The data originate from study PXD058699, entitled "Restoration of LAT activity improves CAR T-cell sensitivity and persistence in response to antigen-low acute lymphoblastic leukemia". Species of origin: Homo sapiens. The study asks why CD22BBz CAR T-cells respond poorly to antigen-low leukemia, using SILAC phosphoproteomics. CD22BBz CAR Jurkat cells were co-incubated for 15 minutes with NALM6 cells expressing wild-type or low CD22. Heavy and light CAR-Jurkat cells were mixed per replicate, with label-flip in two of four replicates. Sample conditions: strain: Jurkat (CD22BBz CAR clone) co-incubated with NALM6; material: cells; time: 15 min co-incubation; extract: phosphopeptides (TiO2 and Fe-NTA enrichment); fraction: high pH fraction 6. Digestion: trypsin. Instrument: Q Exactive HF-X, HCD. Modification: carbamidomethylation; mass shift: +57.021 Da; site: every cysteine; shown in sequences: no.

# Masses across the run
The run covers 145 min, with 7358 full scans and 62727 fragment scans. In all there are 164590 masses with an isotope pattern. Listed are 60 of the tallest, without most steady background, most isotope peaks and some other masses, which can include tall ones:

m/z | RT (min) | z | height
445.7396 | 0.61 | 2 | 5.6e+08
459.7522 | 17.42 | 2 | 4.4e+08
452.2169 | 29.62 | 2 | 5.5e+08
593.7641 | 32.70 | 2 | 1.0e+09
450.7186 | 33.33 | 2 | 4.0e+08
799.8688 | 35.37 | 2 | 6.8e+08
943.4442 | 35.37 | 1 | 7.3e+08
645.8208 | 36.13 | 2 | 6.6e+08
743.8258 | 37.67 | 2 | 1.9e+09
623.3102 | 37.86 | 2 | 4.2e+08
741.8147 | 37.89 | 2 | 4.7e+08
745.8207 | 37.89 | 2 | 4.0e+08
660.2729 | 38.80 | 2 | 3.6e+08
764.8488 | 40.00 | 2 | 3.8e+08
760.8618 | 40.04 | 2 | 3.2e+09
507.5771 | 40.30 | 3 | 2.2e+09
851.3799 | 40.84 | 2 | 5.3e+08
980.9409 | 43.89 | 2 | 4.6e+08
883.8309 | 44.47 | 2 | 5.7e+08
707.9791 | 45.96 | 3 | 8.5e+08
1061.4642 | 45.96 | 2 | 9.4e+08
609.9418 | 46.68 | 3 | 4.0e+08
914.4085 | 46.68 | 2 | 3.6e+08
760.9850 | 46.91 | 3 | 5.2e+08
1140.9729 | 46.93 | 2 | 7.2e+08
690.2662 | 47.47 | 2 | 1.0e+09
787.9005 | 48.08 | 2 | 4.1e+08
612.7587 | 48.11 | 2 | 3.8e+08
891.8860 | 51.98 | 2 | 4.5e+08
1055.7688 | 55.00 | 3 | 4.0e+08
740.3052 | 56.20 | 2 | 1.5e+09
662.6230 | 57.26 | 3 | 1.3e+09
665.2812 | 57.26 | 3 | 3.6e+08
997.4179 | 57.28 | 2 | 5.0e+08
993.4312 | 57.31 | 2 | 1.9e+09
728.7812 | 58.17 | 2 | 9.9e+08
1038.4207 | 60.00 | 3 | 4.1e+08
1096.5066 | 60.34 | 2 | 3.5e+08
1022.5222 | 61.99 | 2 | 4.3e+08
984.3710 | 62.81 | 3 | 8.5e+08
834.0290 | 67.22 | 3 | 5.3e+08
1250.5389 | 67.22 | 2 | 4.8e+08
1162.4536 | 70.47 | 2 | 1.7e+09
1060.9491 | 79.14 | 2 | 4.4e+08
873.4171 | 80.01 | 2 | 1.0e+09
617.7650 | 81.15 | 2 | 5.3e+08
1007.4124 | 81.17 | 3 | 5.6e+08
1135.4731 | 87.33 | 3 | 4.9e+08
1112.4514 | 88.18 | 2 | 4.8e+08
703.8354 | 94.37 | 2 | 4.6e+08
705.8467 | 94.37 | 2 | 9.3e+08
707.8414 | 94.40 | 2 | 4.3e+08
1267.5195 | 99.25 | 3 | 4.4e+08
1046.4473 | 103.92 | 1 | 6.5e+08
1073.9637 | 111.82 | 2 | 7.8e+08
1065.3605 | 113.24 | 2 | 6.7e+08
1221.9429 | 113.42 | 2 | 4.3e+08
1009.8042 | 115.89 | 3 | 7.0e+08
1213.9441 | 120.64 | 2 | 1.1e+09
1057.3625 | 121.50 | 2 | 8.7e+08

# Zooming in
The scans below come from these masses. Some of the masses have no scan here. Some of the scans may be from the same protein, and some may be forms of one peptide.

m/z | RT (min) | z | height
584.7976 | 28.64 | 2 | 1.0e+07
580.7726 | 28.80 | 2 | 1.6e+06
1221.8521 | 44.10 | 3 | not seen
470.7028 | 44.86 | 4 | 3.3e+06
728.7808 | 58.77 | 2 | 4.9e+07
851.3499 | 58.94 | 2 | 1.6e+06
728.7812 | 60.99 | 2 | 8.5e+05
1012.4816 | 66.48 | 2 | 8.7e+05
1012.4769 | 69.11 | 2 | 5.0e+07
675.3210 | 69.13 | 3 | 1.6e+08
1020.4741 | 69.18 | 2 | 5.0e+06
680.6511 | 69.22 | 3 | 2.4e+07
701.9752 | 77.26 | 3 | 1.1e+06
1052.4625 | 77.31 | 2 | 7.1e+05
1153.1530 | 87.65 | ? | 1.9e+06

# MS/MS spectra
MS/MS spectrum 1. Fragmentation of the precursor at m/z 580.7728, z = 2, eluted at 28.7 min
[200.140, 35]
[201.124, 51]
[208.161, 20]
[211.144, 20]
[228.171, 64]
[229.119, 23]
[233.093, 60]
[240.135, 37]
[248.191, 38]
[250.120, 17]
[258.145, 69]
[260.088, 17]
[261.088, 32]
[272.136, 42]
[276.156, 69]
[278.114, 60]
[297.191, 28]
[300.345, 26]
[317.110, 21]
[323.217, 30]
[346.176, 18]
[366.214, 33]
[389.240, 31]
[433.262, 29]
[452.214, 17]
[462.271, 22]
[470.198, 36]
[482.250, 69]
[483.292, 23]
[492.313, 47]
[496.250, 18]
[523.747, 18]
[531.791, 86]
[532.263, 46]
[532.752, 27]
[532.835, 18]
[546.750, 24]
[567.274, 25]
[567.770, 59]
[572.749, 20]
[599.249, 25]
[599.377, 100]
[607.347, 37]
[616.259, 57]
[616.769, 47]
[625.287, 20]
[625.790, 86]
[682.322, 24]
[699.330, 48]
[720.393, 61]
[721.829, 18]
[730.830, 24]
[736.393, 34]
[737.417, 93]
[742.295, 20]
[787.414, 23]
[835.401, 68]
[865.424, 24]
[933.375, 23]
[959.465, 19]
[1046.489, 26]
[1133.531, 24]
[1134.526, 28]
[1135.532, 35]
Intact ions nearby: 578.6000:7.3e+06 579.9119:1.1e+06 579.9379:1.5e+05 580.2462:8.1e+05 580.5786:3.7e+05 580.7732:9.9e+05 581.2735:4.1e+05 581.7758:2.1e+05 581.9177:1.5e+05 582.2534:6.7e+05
What it could be:
1. VKS[+79.9663]S[+79.9663]PLIEK | 0.99
From: CapZ-interacting protein (RCSD1, Q6JBY9)
Fragment annotation: 211.144 = b(2)-NH3; 228.171 = b(2); 258.145 = y(2)-H2O; 276.156 = y(2); 297.191 = b(3)-H3PO4; 389.240 = y(3); 482.250 = y(8)-H3PO4^2; 599.377 = y(5); 787.414 = b(7)-H3PO4; 835.401 = y(7)-H3PO4; 933.375 = y(7)

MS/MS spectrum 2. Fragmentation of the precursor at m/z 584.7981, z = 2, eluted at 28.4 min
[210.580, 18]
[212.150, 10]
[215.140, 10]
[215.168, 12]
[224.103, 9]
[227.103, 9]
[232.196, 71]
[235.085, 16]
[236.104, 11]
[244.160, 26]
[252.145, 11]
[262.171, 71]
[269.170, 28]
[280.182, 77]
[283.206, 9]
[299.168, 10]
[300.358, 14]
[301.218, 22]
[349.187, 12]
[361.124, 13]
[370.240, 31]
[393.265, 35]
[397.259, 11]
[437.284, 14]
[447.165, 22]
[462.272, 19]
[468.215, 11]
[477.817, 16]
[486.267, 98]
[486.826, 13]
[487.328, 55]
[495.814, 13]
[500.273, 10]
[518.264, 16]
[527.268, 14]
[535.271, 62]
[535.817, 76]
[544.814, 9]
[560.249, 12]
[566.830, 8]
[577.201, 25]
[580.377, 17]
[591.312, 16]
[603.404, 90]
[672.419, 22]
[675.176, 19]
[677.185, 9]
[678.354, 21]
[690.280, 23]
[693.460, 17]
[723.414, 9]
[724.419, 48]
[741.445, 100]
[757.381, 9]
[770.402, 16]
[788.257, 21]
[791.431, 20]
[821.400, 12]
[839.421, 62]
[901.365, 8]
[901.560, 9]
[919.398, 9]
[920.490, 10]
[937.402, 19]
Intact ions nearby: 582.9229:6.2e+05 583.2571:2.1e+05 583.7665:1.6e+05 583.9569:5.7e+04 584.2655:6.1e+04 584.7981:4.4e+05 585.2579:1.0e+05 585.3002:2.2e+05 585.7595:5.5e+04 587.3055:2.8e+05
What it could be:
1. VK[+4.0251]S[+79.9663]S[+79.9663]PLIEK[+4.0251] | 0.99
From: CapZ-interacting protein (RCSD1, Q6JBY9)
Fragment annotation: 215.168 = b(2)-NH3; 232.196 = b(2); 262.171 = y(2)-H2O; 280.182 = y(2); 301.218 = b(3)-H3PO4; 393.265 = y(3); 468.215 = b(4)-H3PO4; 603.404 = y(5); 672.419 = y(6)-H3PO4; 678.354 = b(6)-H3PO4; 770.402 = y(6); 839.421 = y(7)-H3PO4; 919.398 = y(7)-H2O; 920.490 = b(8)-H3PO4; 937.402 = y(7)

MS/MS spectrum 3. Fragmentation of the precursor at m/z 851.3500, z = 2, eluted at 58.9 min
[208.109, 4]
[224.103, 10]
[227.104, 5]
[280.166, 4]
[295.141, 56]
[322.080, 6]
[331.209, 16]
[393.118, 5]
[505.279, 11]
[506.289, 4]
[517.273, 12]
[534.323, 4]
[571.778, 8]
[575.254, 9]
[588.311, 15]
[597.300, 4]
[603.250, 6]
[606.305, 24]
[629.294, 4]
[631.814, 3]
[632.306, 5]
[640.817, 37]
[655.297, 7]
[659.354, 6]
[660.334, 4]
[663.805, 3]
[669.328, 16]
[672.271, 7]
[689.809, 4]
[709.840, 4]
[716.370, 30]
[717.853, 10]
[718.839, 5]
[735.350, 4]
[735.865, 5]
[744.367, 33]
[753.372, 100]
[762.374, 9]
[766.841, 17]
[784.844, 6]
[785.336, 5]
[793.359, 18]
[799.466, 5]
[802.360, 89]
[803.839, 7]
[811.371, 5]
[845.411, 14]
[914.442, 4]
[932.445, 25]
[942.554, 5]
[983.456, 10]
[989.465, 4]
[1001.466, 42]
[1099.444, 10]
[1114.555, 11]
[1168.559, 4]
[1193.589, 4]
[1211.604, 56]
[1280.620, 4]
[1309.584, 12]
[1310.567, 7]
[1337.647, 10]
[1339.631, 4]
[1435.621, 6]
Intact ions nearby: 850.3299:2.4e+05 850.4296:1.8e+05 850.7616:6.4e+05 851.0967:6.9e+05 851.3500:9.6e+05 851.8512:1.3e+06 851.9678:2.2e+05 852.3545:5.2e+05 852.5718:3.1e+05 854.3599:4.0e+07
What it could be:
1. APGS[+79.9663]PLS[+79.9663]SEGAAGEGVR | 0.98
From: CapZ-interacting protein (RCSD1, Q6JBY9)
Fragment annotation: 208.109 = b(3)-H2O; 295.141 = b(4)-H3PO4; 322.080 = internal PGS[+79.9663]; 331.209 = y(3); 393.118 = b(4); 505.279 = b(6)-H3PO4; 517.273 = y(5); 588.311 = y(6); 603.250 = b(6); 606.305 = y(13)-H3PO4^2; 655.297 = y(13)^2; 659.354 = y(7); 672.271 = b(7)-H3PO4; 689.809 = y(14)-H3PO4^2; 716.370 = y(8); 766.841 = y(16)-H3PO4^2; 802.360 = p-H3PO4^2; 845.411 = y(9); 914.442 = y(10)-H2O; 932.445 = y(10); 1001.466 = y(11)-H3PO4; 1099.444 = y(11); 1114.555 = y(12)-H3PO4; 1211.604 = y(13)-H3PO4; 1309.584 = y(13); 1435.621 = y(15)-H3PO4

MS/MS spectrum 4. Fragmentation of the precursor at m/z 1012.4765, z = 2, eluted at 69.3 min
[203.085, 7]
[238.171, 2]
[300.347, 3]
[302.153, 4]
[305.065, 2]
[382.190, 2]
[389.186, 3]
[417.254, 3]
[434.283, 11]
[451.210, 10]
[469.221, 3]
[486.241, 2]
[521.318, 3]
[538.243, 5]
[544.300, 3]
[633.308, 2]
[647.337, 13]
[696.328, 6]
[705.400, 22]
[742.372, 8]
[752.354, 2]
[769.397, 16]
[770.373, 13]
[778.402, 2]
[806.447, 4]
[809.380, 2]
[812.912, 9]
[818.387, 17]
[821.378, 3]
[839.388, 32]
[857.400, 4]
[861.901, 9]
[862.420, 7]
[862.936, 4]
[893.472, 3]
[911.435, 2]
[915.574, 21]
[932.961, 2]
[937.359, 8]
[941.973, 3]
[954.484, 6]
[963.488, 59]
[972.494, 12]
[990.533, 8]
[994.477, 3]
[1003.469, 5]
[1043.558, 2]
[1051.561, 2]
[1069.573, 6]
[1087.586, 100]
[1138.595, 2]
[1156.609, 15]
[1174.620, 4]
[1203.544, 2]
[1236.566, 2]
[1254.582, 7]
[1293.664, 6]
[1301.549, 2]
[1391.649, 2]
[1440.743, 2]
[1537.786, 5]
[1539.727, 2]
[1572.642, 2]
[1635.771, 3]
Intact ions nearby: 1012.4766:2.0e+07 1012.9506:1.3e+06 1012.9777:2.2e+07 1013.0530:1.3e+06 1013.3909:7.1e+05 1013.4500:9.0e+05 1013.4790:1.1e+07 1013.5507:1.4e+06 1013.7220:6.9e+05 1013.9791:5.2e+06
What it could be:
1. AMVSPFHS[+79.9663]PPSTPSSPGVR[+6.0201] | 0.99
From: CapZ-interacting protein (RCSD1, Q6JBY9)
Fragment annotation: 203.085 = b(2); 302.153 = b(3); 305.065 = internal HS[+79.9663]; 382.190 = internal PFH; 389.186 = b(4); 417.254 = y(4)-NH3; 434.283 = y(4); 469.221 = internal SPFH; 486.241 = b(5); 521.318 = y(5); 544.300 = y(11)^2; 633.308 = b(6); 647.337 = y(13)-H3PO4^2; 696.328 = y(13)^2; 705.400 = y(7); 742.372 = a(7); 752.354 = b(7)-H2O; 769.397 = y(15)-H3PO4^2; 770.373 = b(7); 806.447 = y(8); 809.380 = y(15)-H2O^2; 812.912 = y(16)-H3PO4^2; 818.387 = y(15)^2; 839.388 = b(8)-H3PO4; 861.901 = y(16)^2; 893.472 = y(9); 911.435 = y(17)^2; 937.359 = b(8); 963.488 = p-H3PO4^2; 990.533 = y(10); 1003.469 = p-H2O^2; 1069.573 = y(11)-H2O; 1087.586 = y(11); 1156.609 = y(12)-H3PO4; 1236.566 = y(12)-H2O; 1254.582 = y(12); 1293.664 = y(13)-H3PO4; 1301.549 = b(12)-H2O; 1391.649 = y(13); 1440.743 = y(14)-H3PO4; 1537.786 = y(15)-H3PO4; 1572.642 = b(15)-H2O; 1635.771 = y(15)

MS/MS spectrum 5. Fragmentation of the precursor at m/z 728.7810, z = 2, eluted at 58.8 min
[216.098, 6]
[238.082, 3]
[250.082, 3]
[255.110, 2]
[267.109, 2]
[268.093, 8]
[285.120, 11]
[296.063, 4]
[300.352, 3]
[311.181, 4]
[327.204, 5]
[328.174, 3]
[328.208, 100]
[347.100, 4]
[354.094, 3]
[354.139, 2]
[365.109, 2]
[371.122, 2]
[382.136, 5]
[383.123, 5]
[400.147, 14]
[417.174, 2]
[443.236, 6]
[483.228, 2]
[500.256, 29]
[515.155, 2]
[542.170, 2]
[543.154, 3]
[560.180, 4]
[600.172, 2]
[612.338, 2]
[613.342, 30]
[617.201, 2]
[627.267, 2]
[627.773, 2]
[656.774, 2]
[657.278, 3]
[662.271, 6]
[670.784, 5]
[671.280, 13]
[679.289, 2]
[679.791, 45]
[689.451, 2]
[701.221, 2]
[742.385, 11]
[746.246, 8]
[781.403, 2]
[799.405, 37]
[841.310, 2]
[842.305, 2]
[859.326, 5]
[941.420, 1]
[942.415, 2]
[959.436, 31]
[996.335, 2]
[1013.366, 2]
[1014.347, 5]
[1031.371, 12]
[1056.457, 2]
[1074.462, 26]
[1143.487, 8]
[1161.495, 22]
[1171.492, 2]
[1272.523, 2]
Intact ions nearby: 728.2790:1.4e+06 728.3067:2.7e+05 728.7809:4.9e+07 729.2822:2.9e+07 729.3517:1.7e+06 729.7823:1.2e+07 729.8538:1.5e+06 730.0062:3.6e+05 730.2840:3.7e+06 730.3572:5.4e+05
What it could be:
1. S[+79.9663]QSDCGELGDFR[+6.0201] | 0.95
From: CapZ-interacting protein (RCSD1, Q6JBY9)
Fragment annotation: 216.098 = internal QS; 285.120 = b(3)-H3PO4; 296.063 = b(2); 311.181 = y(2)-NH3; 328.208 = y(2); 347.100 = internal CGE; 400.147 = b(4)-H3PO4; 443.236 = y(3); 483.228 = y(4)-NH3; 500.256 = y(4); 560.180 = b(5)-H3PO4; 613.342 = y(5); 617.201 = b(6)-H3PO4; 679.791 = p-H3PO4^2; 742.385 = y(6); 746.246 = b(7)-H3PO4; 799.405 = y(7); 859.326 = b(8)-H3PO4; 941.420 = y(8)-H2O; 942.415 = y(8)-NH3; 959.436 = y(8); 1031.371 = b(10)-H3PO4; 1056.457 = y(9)-H2O; 1074.462 = y(9); 1143.487 = y(10)-H2O; 1161.495 = y(10); 1272.523 = y(11)-NH3

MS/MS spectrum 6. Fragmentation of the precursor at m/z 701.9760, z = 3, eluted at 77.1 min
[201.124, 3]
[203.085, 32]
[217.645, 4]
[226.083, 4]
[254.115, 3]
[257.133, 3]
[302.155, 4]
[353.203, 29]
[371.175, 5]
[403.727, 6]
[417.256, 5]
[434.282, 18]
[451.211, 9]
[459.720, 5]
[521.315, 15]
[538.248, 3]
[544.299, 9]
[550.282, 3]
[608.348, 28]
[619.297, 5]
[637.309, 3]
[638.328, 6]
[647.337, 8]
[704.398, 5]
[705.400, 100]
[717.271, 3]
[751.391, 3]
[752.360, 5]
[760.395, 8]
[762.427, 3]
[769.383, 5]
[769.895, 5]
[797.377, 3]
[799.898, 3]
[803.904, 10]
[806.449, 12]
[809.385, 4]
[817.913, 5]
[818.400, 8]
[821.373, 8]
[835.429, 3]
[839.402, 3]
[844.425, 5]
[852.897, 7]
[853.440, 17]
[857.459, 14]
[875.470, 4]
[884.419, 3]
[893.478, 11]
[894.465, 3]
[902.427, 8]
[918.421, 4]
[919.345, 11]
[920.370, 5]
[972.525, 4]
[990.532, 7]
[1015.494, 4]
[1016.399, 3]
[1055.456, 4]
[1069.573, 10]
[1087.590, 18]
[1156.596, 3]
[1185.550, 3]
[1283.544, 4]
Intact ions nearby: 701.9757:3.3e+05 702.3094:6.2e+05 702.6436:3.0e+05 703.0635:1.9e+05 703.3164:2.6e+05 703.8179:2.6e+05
Compared with scan 4, this peptide measures about 79.97 Da heavier. The peaks in common include that scan's y(4), y(5), y(7), y(8), y(9), y(10), y(11) and y(11)^2.
What it could be:
1. AMVS[+79.9663]PFHS[+79.9663]PPSTPSSPGVR[+6.0201] | 0.99
From: CapZ-interacting protein (RCSD1, Q6JBY9)
Fragment annotation: 203.085 = b(2); 217.645 = y(4)^2; 302.155 = b(3); 353.203 = y(7)^2; 371.175 = b(4)-H3PO4; 403.727 = y(8)^2; 417.256 = y(4)-NH3; 434.282 = y(4); 521.315 = y(5); 544.299 = y(11)^2; 608.348 = y(6); 647.337 = y(13)-H3PO4^2; 705.400 = y(7); 752.360 = b(7)-H3PO4; 806.449 = y(8); 809.385 = y(15)-H2O^2; 852.897 = y(16)-H3PO4^2; 875.470 = y(9)-H2O; 893.478 = y(9); 902.427 = y(17)-H3PO4^2; 972.525 = y(10)-H2O; 990.532 = y(10); 1016.399 = b(9)-H3PO4; 1069.573 = y(11)-H2O; 1087.590 = y(11)

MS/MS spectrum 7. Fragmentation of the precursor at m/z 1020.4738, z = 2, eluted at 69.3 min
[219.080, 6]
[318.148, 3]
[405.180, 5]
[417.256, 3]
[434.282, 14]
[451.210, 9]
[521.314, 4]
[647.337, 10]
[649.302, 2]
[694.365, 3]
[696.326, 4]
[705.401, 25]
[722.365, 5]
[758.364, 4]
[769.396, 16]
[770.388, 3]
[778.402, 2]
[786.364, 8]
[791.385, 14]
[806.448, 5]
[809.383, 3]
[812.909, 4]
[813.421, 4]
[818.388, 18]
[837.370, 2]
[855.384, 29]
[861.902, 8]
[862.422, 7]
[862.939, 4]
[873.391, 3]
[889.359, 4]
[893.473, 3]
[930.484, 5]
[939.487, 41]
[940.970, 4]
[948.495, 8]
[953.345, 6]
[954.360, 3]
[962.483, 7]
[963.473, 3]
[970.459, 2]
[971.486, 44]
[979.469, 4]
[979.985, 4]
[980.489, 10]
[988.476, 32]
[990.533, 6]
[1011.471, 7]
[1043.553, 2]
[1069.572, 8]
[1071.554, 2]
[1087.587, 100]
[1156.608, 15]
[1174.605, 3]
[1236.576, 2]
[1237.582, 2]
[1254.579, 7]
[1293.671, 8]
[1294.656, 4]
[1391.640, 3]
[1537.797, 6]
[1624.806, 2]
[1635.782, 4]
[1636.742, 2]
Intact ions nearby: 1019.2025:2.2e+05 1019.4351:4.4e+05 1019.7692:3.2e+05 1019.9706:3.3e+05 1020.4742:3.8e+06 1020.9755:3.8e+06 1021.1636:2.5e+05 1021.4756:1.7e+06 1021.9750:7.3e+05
Compared with scan 4, the neutral mass is about 15.99 Da heavier. Shared peaks include scan 4's y(10), y(11), y(12), y(13), y(13)^2, y(15), y(15)^2 and y(16)^2. Moved by the same mass: scan 4's b(2) to 219.080, b(3) to 318.148, b(4) to 405.180, b(6) to 649.302, b(7) to 786.364.
What it could be:
1. AM[+15.9949]VSPFHS[+79.9663]PPSTPSSPGVR[+6.0201] | 0.99
From: CapZ-interacting protein (RCSD1, Q6JBY9)
Fragment annotation: 219.080 = b(2); 318.148 = b(3); 405.180 = b(4); 417.256 = y(4)-NH3; 434.282 = y(4); 521.314 = y(5); 647.337 = y(13)-H3PO4^2; 649.302 = b(6); 696.326 = y(13)^2; 705.401 = y(7); 722.365 = b(7)-CH4SO; 758.364 = a(7); 769.396 = y(15)-H3PO4^2; 786.364 = b(7); 806.448 = y(8); 809.383 = y(15)-H2O^2; 812.909 = y(16)-H3PO4^2; 818.388 = y(15)^2; 855.384 = b(8)-H3PO4; 861.902 = y(16)^2; 889.359 = b(8)-CH4SO; 893.473 = y(9); 971.486 = p-H3PO4^2; 988.476 = p-CH4SO^2; 990.533 = y(10); 1011.471 = p-H2O^2; 1069.572 = y(11)-H2O; 1087.587 = y(11); 1156.608 = y(12)-H3PO4; 1236.576 = y(12)-H2O; 1237.582 = b(12)-H3PO4; 1254.579 = y(12); 1293.671 = y(13)-H3PO4; 1391.640 = y(13); 1537.797 = y(15)-H3PO4; 1624.806 = y(16)-H3PO4; 1635.782 = y(15)

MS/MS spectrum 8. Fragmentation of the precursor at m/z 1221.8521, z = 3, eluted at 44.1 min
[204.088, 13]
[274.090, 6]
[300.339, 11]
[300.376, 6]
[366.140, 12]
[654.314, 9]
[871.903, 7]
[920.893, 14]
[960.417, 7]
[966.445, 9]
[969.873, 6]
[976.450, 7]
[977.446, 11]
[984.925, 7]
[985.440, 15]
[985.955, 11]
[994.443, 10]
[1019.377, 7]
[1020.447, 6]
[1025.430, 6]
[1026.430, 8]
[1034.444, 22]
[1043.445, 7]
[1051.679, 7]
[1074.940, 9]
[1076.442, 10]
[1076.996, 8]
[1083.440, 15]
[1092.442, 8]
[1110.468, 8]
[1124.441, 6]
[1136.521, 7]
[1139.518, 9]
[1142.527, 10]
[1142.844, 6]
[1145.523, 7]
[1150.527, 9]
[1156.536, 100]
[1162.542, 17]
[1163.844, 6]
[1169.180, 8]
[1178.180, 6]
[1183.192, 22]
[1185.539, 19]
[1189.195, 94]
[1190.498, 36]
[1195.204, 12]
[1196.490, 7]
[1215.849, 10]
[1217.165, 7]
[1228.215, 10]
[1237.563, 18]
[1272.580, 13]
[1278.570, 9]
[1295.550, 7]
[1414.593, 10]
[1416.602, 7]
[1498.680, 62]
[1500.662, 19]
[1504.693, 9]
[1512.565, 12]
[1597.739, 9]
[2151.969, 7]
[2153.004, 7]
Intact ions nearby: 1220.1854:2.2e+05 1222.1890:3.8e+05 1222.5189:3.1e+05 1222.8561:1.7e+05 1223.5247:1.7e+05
What it could be:
1. ARRS[+79.9663]S[+79.9663]EEVDGQHPAQEEVPESPQTSGPEAENR | 0.60
From: CapZ-interacting protein (RCSD1, Q6JBY9), if the peptide is right
Fragment annotation: 654.314 = internal PAQEEV; 984.925 = b(17)-H3PO4^2; 1034.444 = b(18)-H3PO4^2; 1074.940 = b(18)-NH3^2; 1083.440 = b(18)^2; 1092.442 = b(9)-H3PO4; 1136.521 = y(21)-NH3^2; 1185.539 = y(11); 1189.195 = p-H3PO4^3; 1196.490 = b(20)^2; 1215.849 = p-H2O^3; 1237.563 = y(23)^2; 1272.580 = y(12); 1414.593 = b(12)-H3PO4; 1498.680 = y(14); 1512.565 = b(12); 1597.739 = y(15); 2151.969 = y(20)

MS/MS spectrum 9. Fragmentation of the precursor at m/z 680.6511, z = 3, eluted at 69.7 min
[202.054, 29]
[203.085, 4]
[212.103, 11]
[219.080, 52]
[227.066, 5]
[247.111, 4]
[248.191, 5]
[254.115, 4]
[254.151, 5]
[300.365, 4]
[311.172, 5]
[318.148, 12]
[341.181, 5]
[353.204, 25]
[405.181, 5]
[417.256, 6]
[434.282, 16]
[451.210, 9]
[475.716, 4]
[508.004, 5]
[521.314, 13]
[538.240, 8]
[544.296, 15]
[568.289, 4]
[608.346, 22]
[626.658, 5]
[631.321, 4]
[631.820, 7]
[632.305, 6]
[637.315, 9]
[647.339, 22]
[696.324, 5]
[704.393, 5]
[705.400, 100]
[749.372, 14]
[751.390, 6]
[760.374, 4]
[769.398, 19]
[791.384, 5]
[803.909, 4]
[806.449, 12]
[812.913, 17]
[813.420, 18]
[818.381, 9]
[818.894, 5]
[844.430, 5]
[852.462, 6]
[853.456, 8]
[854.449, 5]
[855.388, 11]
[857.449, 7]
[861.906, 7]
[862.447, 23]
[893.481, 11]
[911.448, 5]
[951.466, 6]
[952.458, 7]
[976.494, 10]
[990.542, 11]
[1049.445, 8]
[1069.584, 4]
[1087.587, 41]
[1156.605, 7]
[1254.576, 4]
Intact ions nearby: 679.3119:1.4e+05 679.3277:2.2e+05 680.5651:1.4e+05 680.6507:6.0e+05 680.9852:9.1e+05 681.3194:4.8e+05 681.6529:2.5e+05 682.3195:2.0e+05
Same neutral mass as scan 7, at another charge and at about the same time. Shared peaks include scan 7's y(8), y(9), y(10), y(11), y(12), y(13)^2, y(15)^2 and y(16)^2.
What it could be:
1. AM[+15.9949]VSPFHS[+79.9663]PPSTPSSPGVR[+6.0201] | 0.99
From: CapZ-interacting protein (RCSD1, Q6JBY9)
Fragment annotation: 219.080 = b(2); 247.111 = internal M[+15.9949]V; 254.151 = b(3)-CH4SO; 318.148 = b(3); 341.181 = b(4)-CH4SO; 353.204 = y(7)^2; 405.181 = b(4); 417.256 = y(4)-NH3; 434.282 = y(4); 521.314 = y(5); 544.296 = y(11)^2; 608.346 = y(6); 647.339 = y(13)-H3PO4^2; 696.324 = y(13)^2; 705.400 = y(7); 769.398 = y(15)-H3PO4^2; 806.449 = y(8); 812.913 = y(16)-H3PO4^2; 813.420 = y(16)-H3PO4^2 isotope; 818.381 = y(15)^2; 855.388 = b(8)-H3PO4; 861.906 = y(16)^2; 862.447 = y(17)-H3PO4^2; 893.481 = y(9); 911.448 = y(17)^2; 990.542 = y(10); 1069.584 = y(11)-H2O; 1087.587 = y(11); 1156.605 = y(12)-H3PO4; 1254.576 = y(12)

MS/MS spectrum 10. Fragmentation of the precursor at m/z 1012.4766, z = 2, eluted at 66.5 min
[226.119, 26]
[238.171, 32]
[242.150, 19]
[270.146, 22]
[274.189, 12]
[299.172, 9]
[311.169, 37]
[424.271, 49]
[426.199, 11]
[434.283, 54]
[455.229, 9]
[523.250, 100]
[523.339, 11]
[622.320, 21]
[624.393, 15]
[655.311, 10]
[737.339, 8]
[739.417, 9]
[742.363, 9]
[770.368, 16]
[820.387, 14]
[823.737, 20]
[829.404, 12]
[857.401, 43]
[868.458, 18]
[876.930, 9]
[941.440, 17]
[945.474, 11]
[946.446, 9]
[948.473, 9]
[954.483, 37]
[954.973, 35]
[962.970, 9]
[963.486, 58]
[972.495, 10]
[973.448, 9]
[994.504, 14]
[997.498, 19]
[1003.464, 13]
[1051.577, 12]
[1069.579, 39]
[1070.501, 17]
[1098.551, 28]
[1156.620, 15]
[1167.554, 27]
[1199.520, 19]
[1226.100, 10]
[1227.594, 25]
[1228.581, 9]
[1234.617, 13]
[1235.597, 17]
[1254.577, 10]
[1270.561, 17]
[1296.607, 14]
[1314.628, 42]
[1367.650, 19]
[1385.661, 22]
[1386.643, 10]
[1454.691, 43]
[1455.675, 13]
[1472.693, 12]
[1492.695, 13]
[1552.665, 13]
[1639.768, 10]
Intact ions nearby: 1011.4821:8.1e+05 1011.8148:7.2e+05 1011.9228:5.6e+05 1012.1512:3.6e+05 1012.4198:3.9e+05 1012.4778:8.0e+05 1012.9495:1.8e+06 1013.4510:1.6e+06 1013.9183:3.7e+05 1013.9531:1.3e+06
Same precursor as scan 4, but 3 min earlier. A modification may sit on another residue here, which would move the fragments between the two sites. Shared peaks include scan 4's b(7), y(4) and y(12).
What it could be:
1. AMVSPFHSPPSTPSS[+79.9663]PGVR[+6.0201] | 0.65
2. AMVSPFHSPPST[+79.9663]PSSPGVR[+6.0201] | 0.10
3. AMVSPFHSPPSTPS[+79.9663]SPGVR[+6.0201] | 0.05
From: CapZ-interacting protein (RCSD1, Q6JBY9), if the peptide is right
Fragment annotation for the leading candidate: 434.283 = y(4); 770.368 = b(7); 829.404 = a(8); 857.401 = b(8); 963.486 = p-H3PO4^2; 973.448 = y(9); 1003.464 = p-H2O^2; 1069.579 = y(11)-H3PO4; 1070.501 = y(10); 1167.554 = y(11); 1254.577 = y(12); 1492.695 = b(15)-H3PO4

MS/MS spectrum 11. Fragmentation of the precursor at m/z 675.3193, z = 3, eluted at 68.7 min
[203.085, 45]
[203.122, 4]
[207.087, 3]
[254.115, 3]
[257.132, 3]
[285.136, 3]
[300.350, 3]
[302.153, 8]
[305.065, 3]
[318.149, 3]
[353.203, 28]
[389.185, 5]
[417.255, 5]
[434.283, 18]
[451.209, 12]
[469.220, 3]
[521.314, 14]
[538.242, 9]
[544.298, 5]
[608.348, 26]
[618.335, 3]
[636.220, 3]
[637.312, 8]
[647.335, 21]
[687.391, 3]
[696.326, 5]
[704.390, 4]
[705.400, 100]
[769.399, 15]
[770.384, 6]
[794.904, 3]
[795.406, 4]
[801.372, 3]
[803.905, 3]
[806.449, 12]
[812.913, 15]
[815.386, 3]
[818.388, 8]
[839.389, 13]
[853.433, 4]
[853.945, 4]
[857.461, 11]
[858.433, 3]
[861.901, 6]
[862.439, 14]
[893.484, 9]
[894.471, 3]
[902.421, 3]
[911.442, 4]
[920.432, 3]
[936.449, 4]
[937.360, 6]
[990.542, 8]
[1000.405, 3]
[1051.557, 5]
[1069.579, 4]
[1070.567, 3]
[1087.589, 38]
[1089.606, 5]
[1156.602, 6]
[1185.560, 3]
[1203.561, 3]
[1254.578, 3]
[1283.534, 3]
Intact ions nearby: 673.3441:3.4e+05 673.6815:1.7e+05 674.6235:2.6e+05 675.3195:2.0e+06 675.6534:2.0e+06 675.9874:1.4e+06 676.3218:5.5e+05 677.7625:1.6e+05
Same neutral mass as scan 4, at another charge. Shared peaks include that scan's y(10), y(11), y(11)^2, y(12), y(13)^2, y(15)^2, y(16)^2 and y(17)^2.
What it could be:
1. AMVSPFHS[+79.9663]PPSTPSSPGVR[+6.0201] | 0.99
From: CapZ-interacting protein (RCSD1, Q6JBY9)
Fragment annotation: 203.085 = b(2); 285.136 = internal FH; 302.153 = b(3); 305.065 = internal HS[+79.9663]; 318.149 = internal MVS; 353.203 = y(7)^2; 389.185 = b(4); 417.255 = y(4)-NH3; 434.283 = y(4); 469.220 = internal SPFH; 521.314 = y(5); 544.298 = y(11)^2; 608.348 = y(6); 647.335 = y(13)-H3PO4^2; 687.391 = y(7)-H2O; 696.326 = y(13)^2; 705.400 = y(7); 769.399 = y(15)-H3PO4^2; 806.449 = y(8); 812.913 = y(16)-H3PO4^2; 818.388 = y(15)^2; 839.389 = b(8)-H3PO4; 861.901 = y(16)^2; 862.439 = y(17)-H3PO4^2; 893.484 = y(9); 902.421 = y(17)-H2O^2; 911.442 = y(17)^2; 936.449 = b(9)-H3PO4; 937.360 = b(8); 990.542 = y(10); 1069.579 = y(11)-H2O; 1070.567 = y(11)-NH3; 1087.589 = y(11); 1156.602 = y(12)-H3PO4; 1254.578 = y(12)

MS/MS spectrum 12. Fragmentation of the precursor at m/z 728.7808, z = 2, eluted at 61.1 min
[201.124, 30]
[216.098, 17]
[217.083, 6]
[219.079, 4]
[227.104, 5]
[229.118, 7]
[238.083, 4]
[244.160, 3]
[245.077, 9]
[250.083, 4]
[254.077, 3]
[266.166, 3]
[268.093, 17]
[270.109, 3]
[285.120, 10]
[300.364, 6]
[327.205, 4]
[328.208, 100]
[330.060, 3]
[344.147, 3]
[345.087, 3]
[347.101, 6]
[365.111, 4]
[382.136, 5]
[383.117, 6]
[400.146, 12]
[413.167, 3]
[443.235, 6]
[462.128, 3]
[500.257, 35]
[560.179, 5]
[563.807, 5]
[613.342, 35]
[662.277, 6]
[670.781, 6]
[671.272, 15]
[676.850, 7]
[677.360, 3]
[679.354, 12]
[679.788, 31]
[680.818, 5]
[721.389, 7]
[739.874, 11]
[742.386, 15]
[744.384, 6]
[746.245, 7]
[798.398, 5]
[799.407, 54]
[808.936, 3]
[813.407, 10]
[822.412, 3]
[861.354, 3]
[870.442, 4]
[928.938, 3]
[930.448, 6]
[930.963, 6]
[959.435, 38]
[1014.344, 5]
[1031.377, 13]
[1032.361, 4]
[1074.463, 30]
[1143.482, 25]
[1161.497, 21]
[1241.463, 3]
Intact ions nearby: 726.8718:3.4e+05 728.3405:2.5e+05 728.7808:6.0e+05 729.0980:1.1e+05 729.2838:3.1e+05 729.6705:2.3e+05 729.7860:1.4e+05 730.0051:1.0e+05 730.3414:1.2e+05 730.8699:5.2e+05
Same precursor as scan 5, but 2 min later. A modification may sit on another residue here, which would move the fragments between the two sites. Shared peaks include scan 5's y(2), y(3), y(4), y(5), y(6), y(7), y(8) and y(9).
What it could be:
1. SQS[+79.9663]DCGELGDFR[+6.0201] | 0.80
2. S[+79.9663]QSDCGELGDFR[+6.0201] | 0.15
From: CapZ-interacting protein (RCSD1, Q6JBY9)
Fragment annotation for the leading candidate: 216.098 = b(2); 285.120 = b(3)-H3PO4; 328.208 = y(2); 347.101 = internal CGE; 400.146 = b(4)-H3PO4; 443.235 = y(3); 462.128 = internal DCGE; 500.257 = y(4); 560.179 = b(5)-H3PO4; 613.342 = y(5); 679.788 = p-H3PO4^2; 742.386 = y(6); 746.245 = b(7)-H3PO4; 799.407 = y(7); 959.435 = y(8); 1031.377 = b(10)-H3PO4; 1074.463 = y(9); 1143.482 = y(10)-H3PO4; 1241.463 = y(10)

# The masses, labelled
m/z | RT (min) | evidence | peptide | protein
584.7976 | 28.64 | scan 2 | VK[+4.0251]S[+79.9663]S[+79.9663]PLIEK[+4.0251] | RCSD1
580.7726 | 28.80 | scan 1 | VKS[+79.9663]S[+79.9663]PLIEK | RCSD1
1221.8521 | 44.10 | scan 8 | ARRS[+79.9663]S[+79.9663]EEVDGQHPAQEEVPESPQTSGPEAENR (uncertain) | RCSD1, if the peptide is right
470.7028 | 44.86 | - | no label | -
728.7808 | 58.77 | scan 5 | S[+79.9663]QSDCGELGDFR[+6.0201] | RCSD1
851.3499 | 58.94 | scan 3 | APGS[+79.9663]PLS[+79.9663]SEGAAGEGVR | RCSD1
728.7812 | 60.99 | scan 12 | SQS[+79.9663]DCGELGDFR[+6.0201] (site uncertain) | RCSD1
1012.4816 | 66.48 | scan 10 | AMVSPFHSPPSTPSS[+79.9663]PGVR[+6.0201] (uncertain) | RCSD1, if the peptide is right
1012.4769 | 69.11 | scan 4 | AMVSPFHS[+79.9663]PPSTPSSPGVR[+6.0201] | RCSD1
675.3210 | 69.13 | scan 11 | AMVSPFHS[+79.9663]PPSTPSSPGVR[+6.0201] | RCSD1
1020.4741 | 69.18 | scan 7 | AM[+15.9949]VSPFHS[+79.9663]PPSTPSSPGVR[+6.0201] | RCSD1
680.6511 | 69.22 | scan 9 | AM[+15.9949]VSPFHS[+79.9663]PPSTPSSPGVR[+6.0201] | RCSD1
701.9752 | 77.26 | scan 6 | AMVS[+79.9663]PFHS[+79.9663]PPSTPSSPGVR[+6.0201] | RCSD1
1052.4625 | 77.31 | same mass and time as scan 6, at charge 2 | AMVS[+79.9663]PFHS[+79.9663]PPSTPSSPGVR[+6.0201] | RCSD1
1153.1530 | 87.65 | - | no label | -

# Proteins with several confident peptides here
- Scans 1, 2, 3, 4, 5, 6, 7, 9, 11 and 12: 4 peptides of CapZ-interacting protein (RCSD1, Q6JBY9). These scans cover residues 80-88, 113-131, 177-188 and 213-229 of its 416 residues. Scans 8 and 10 may belong here too.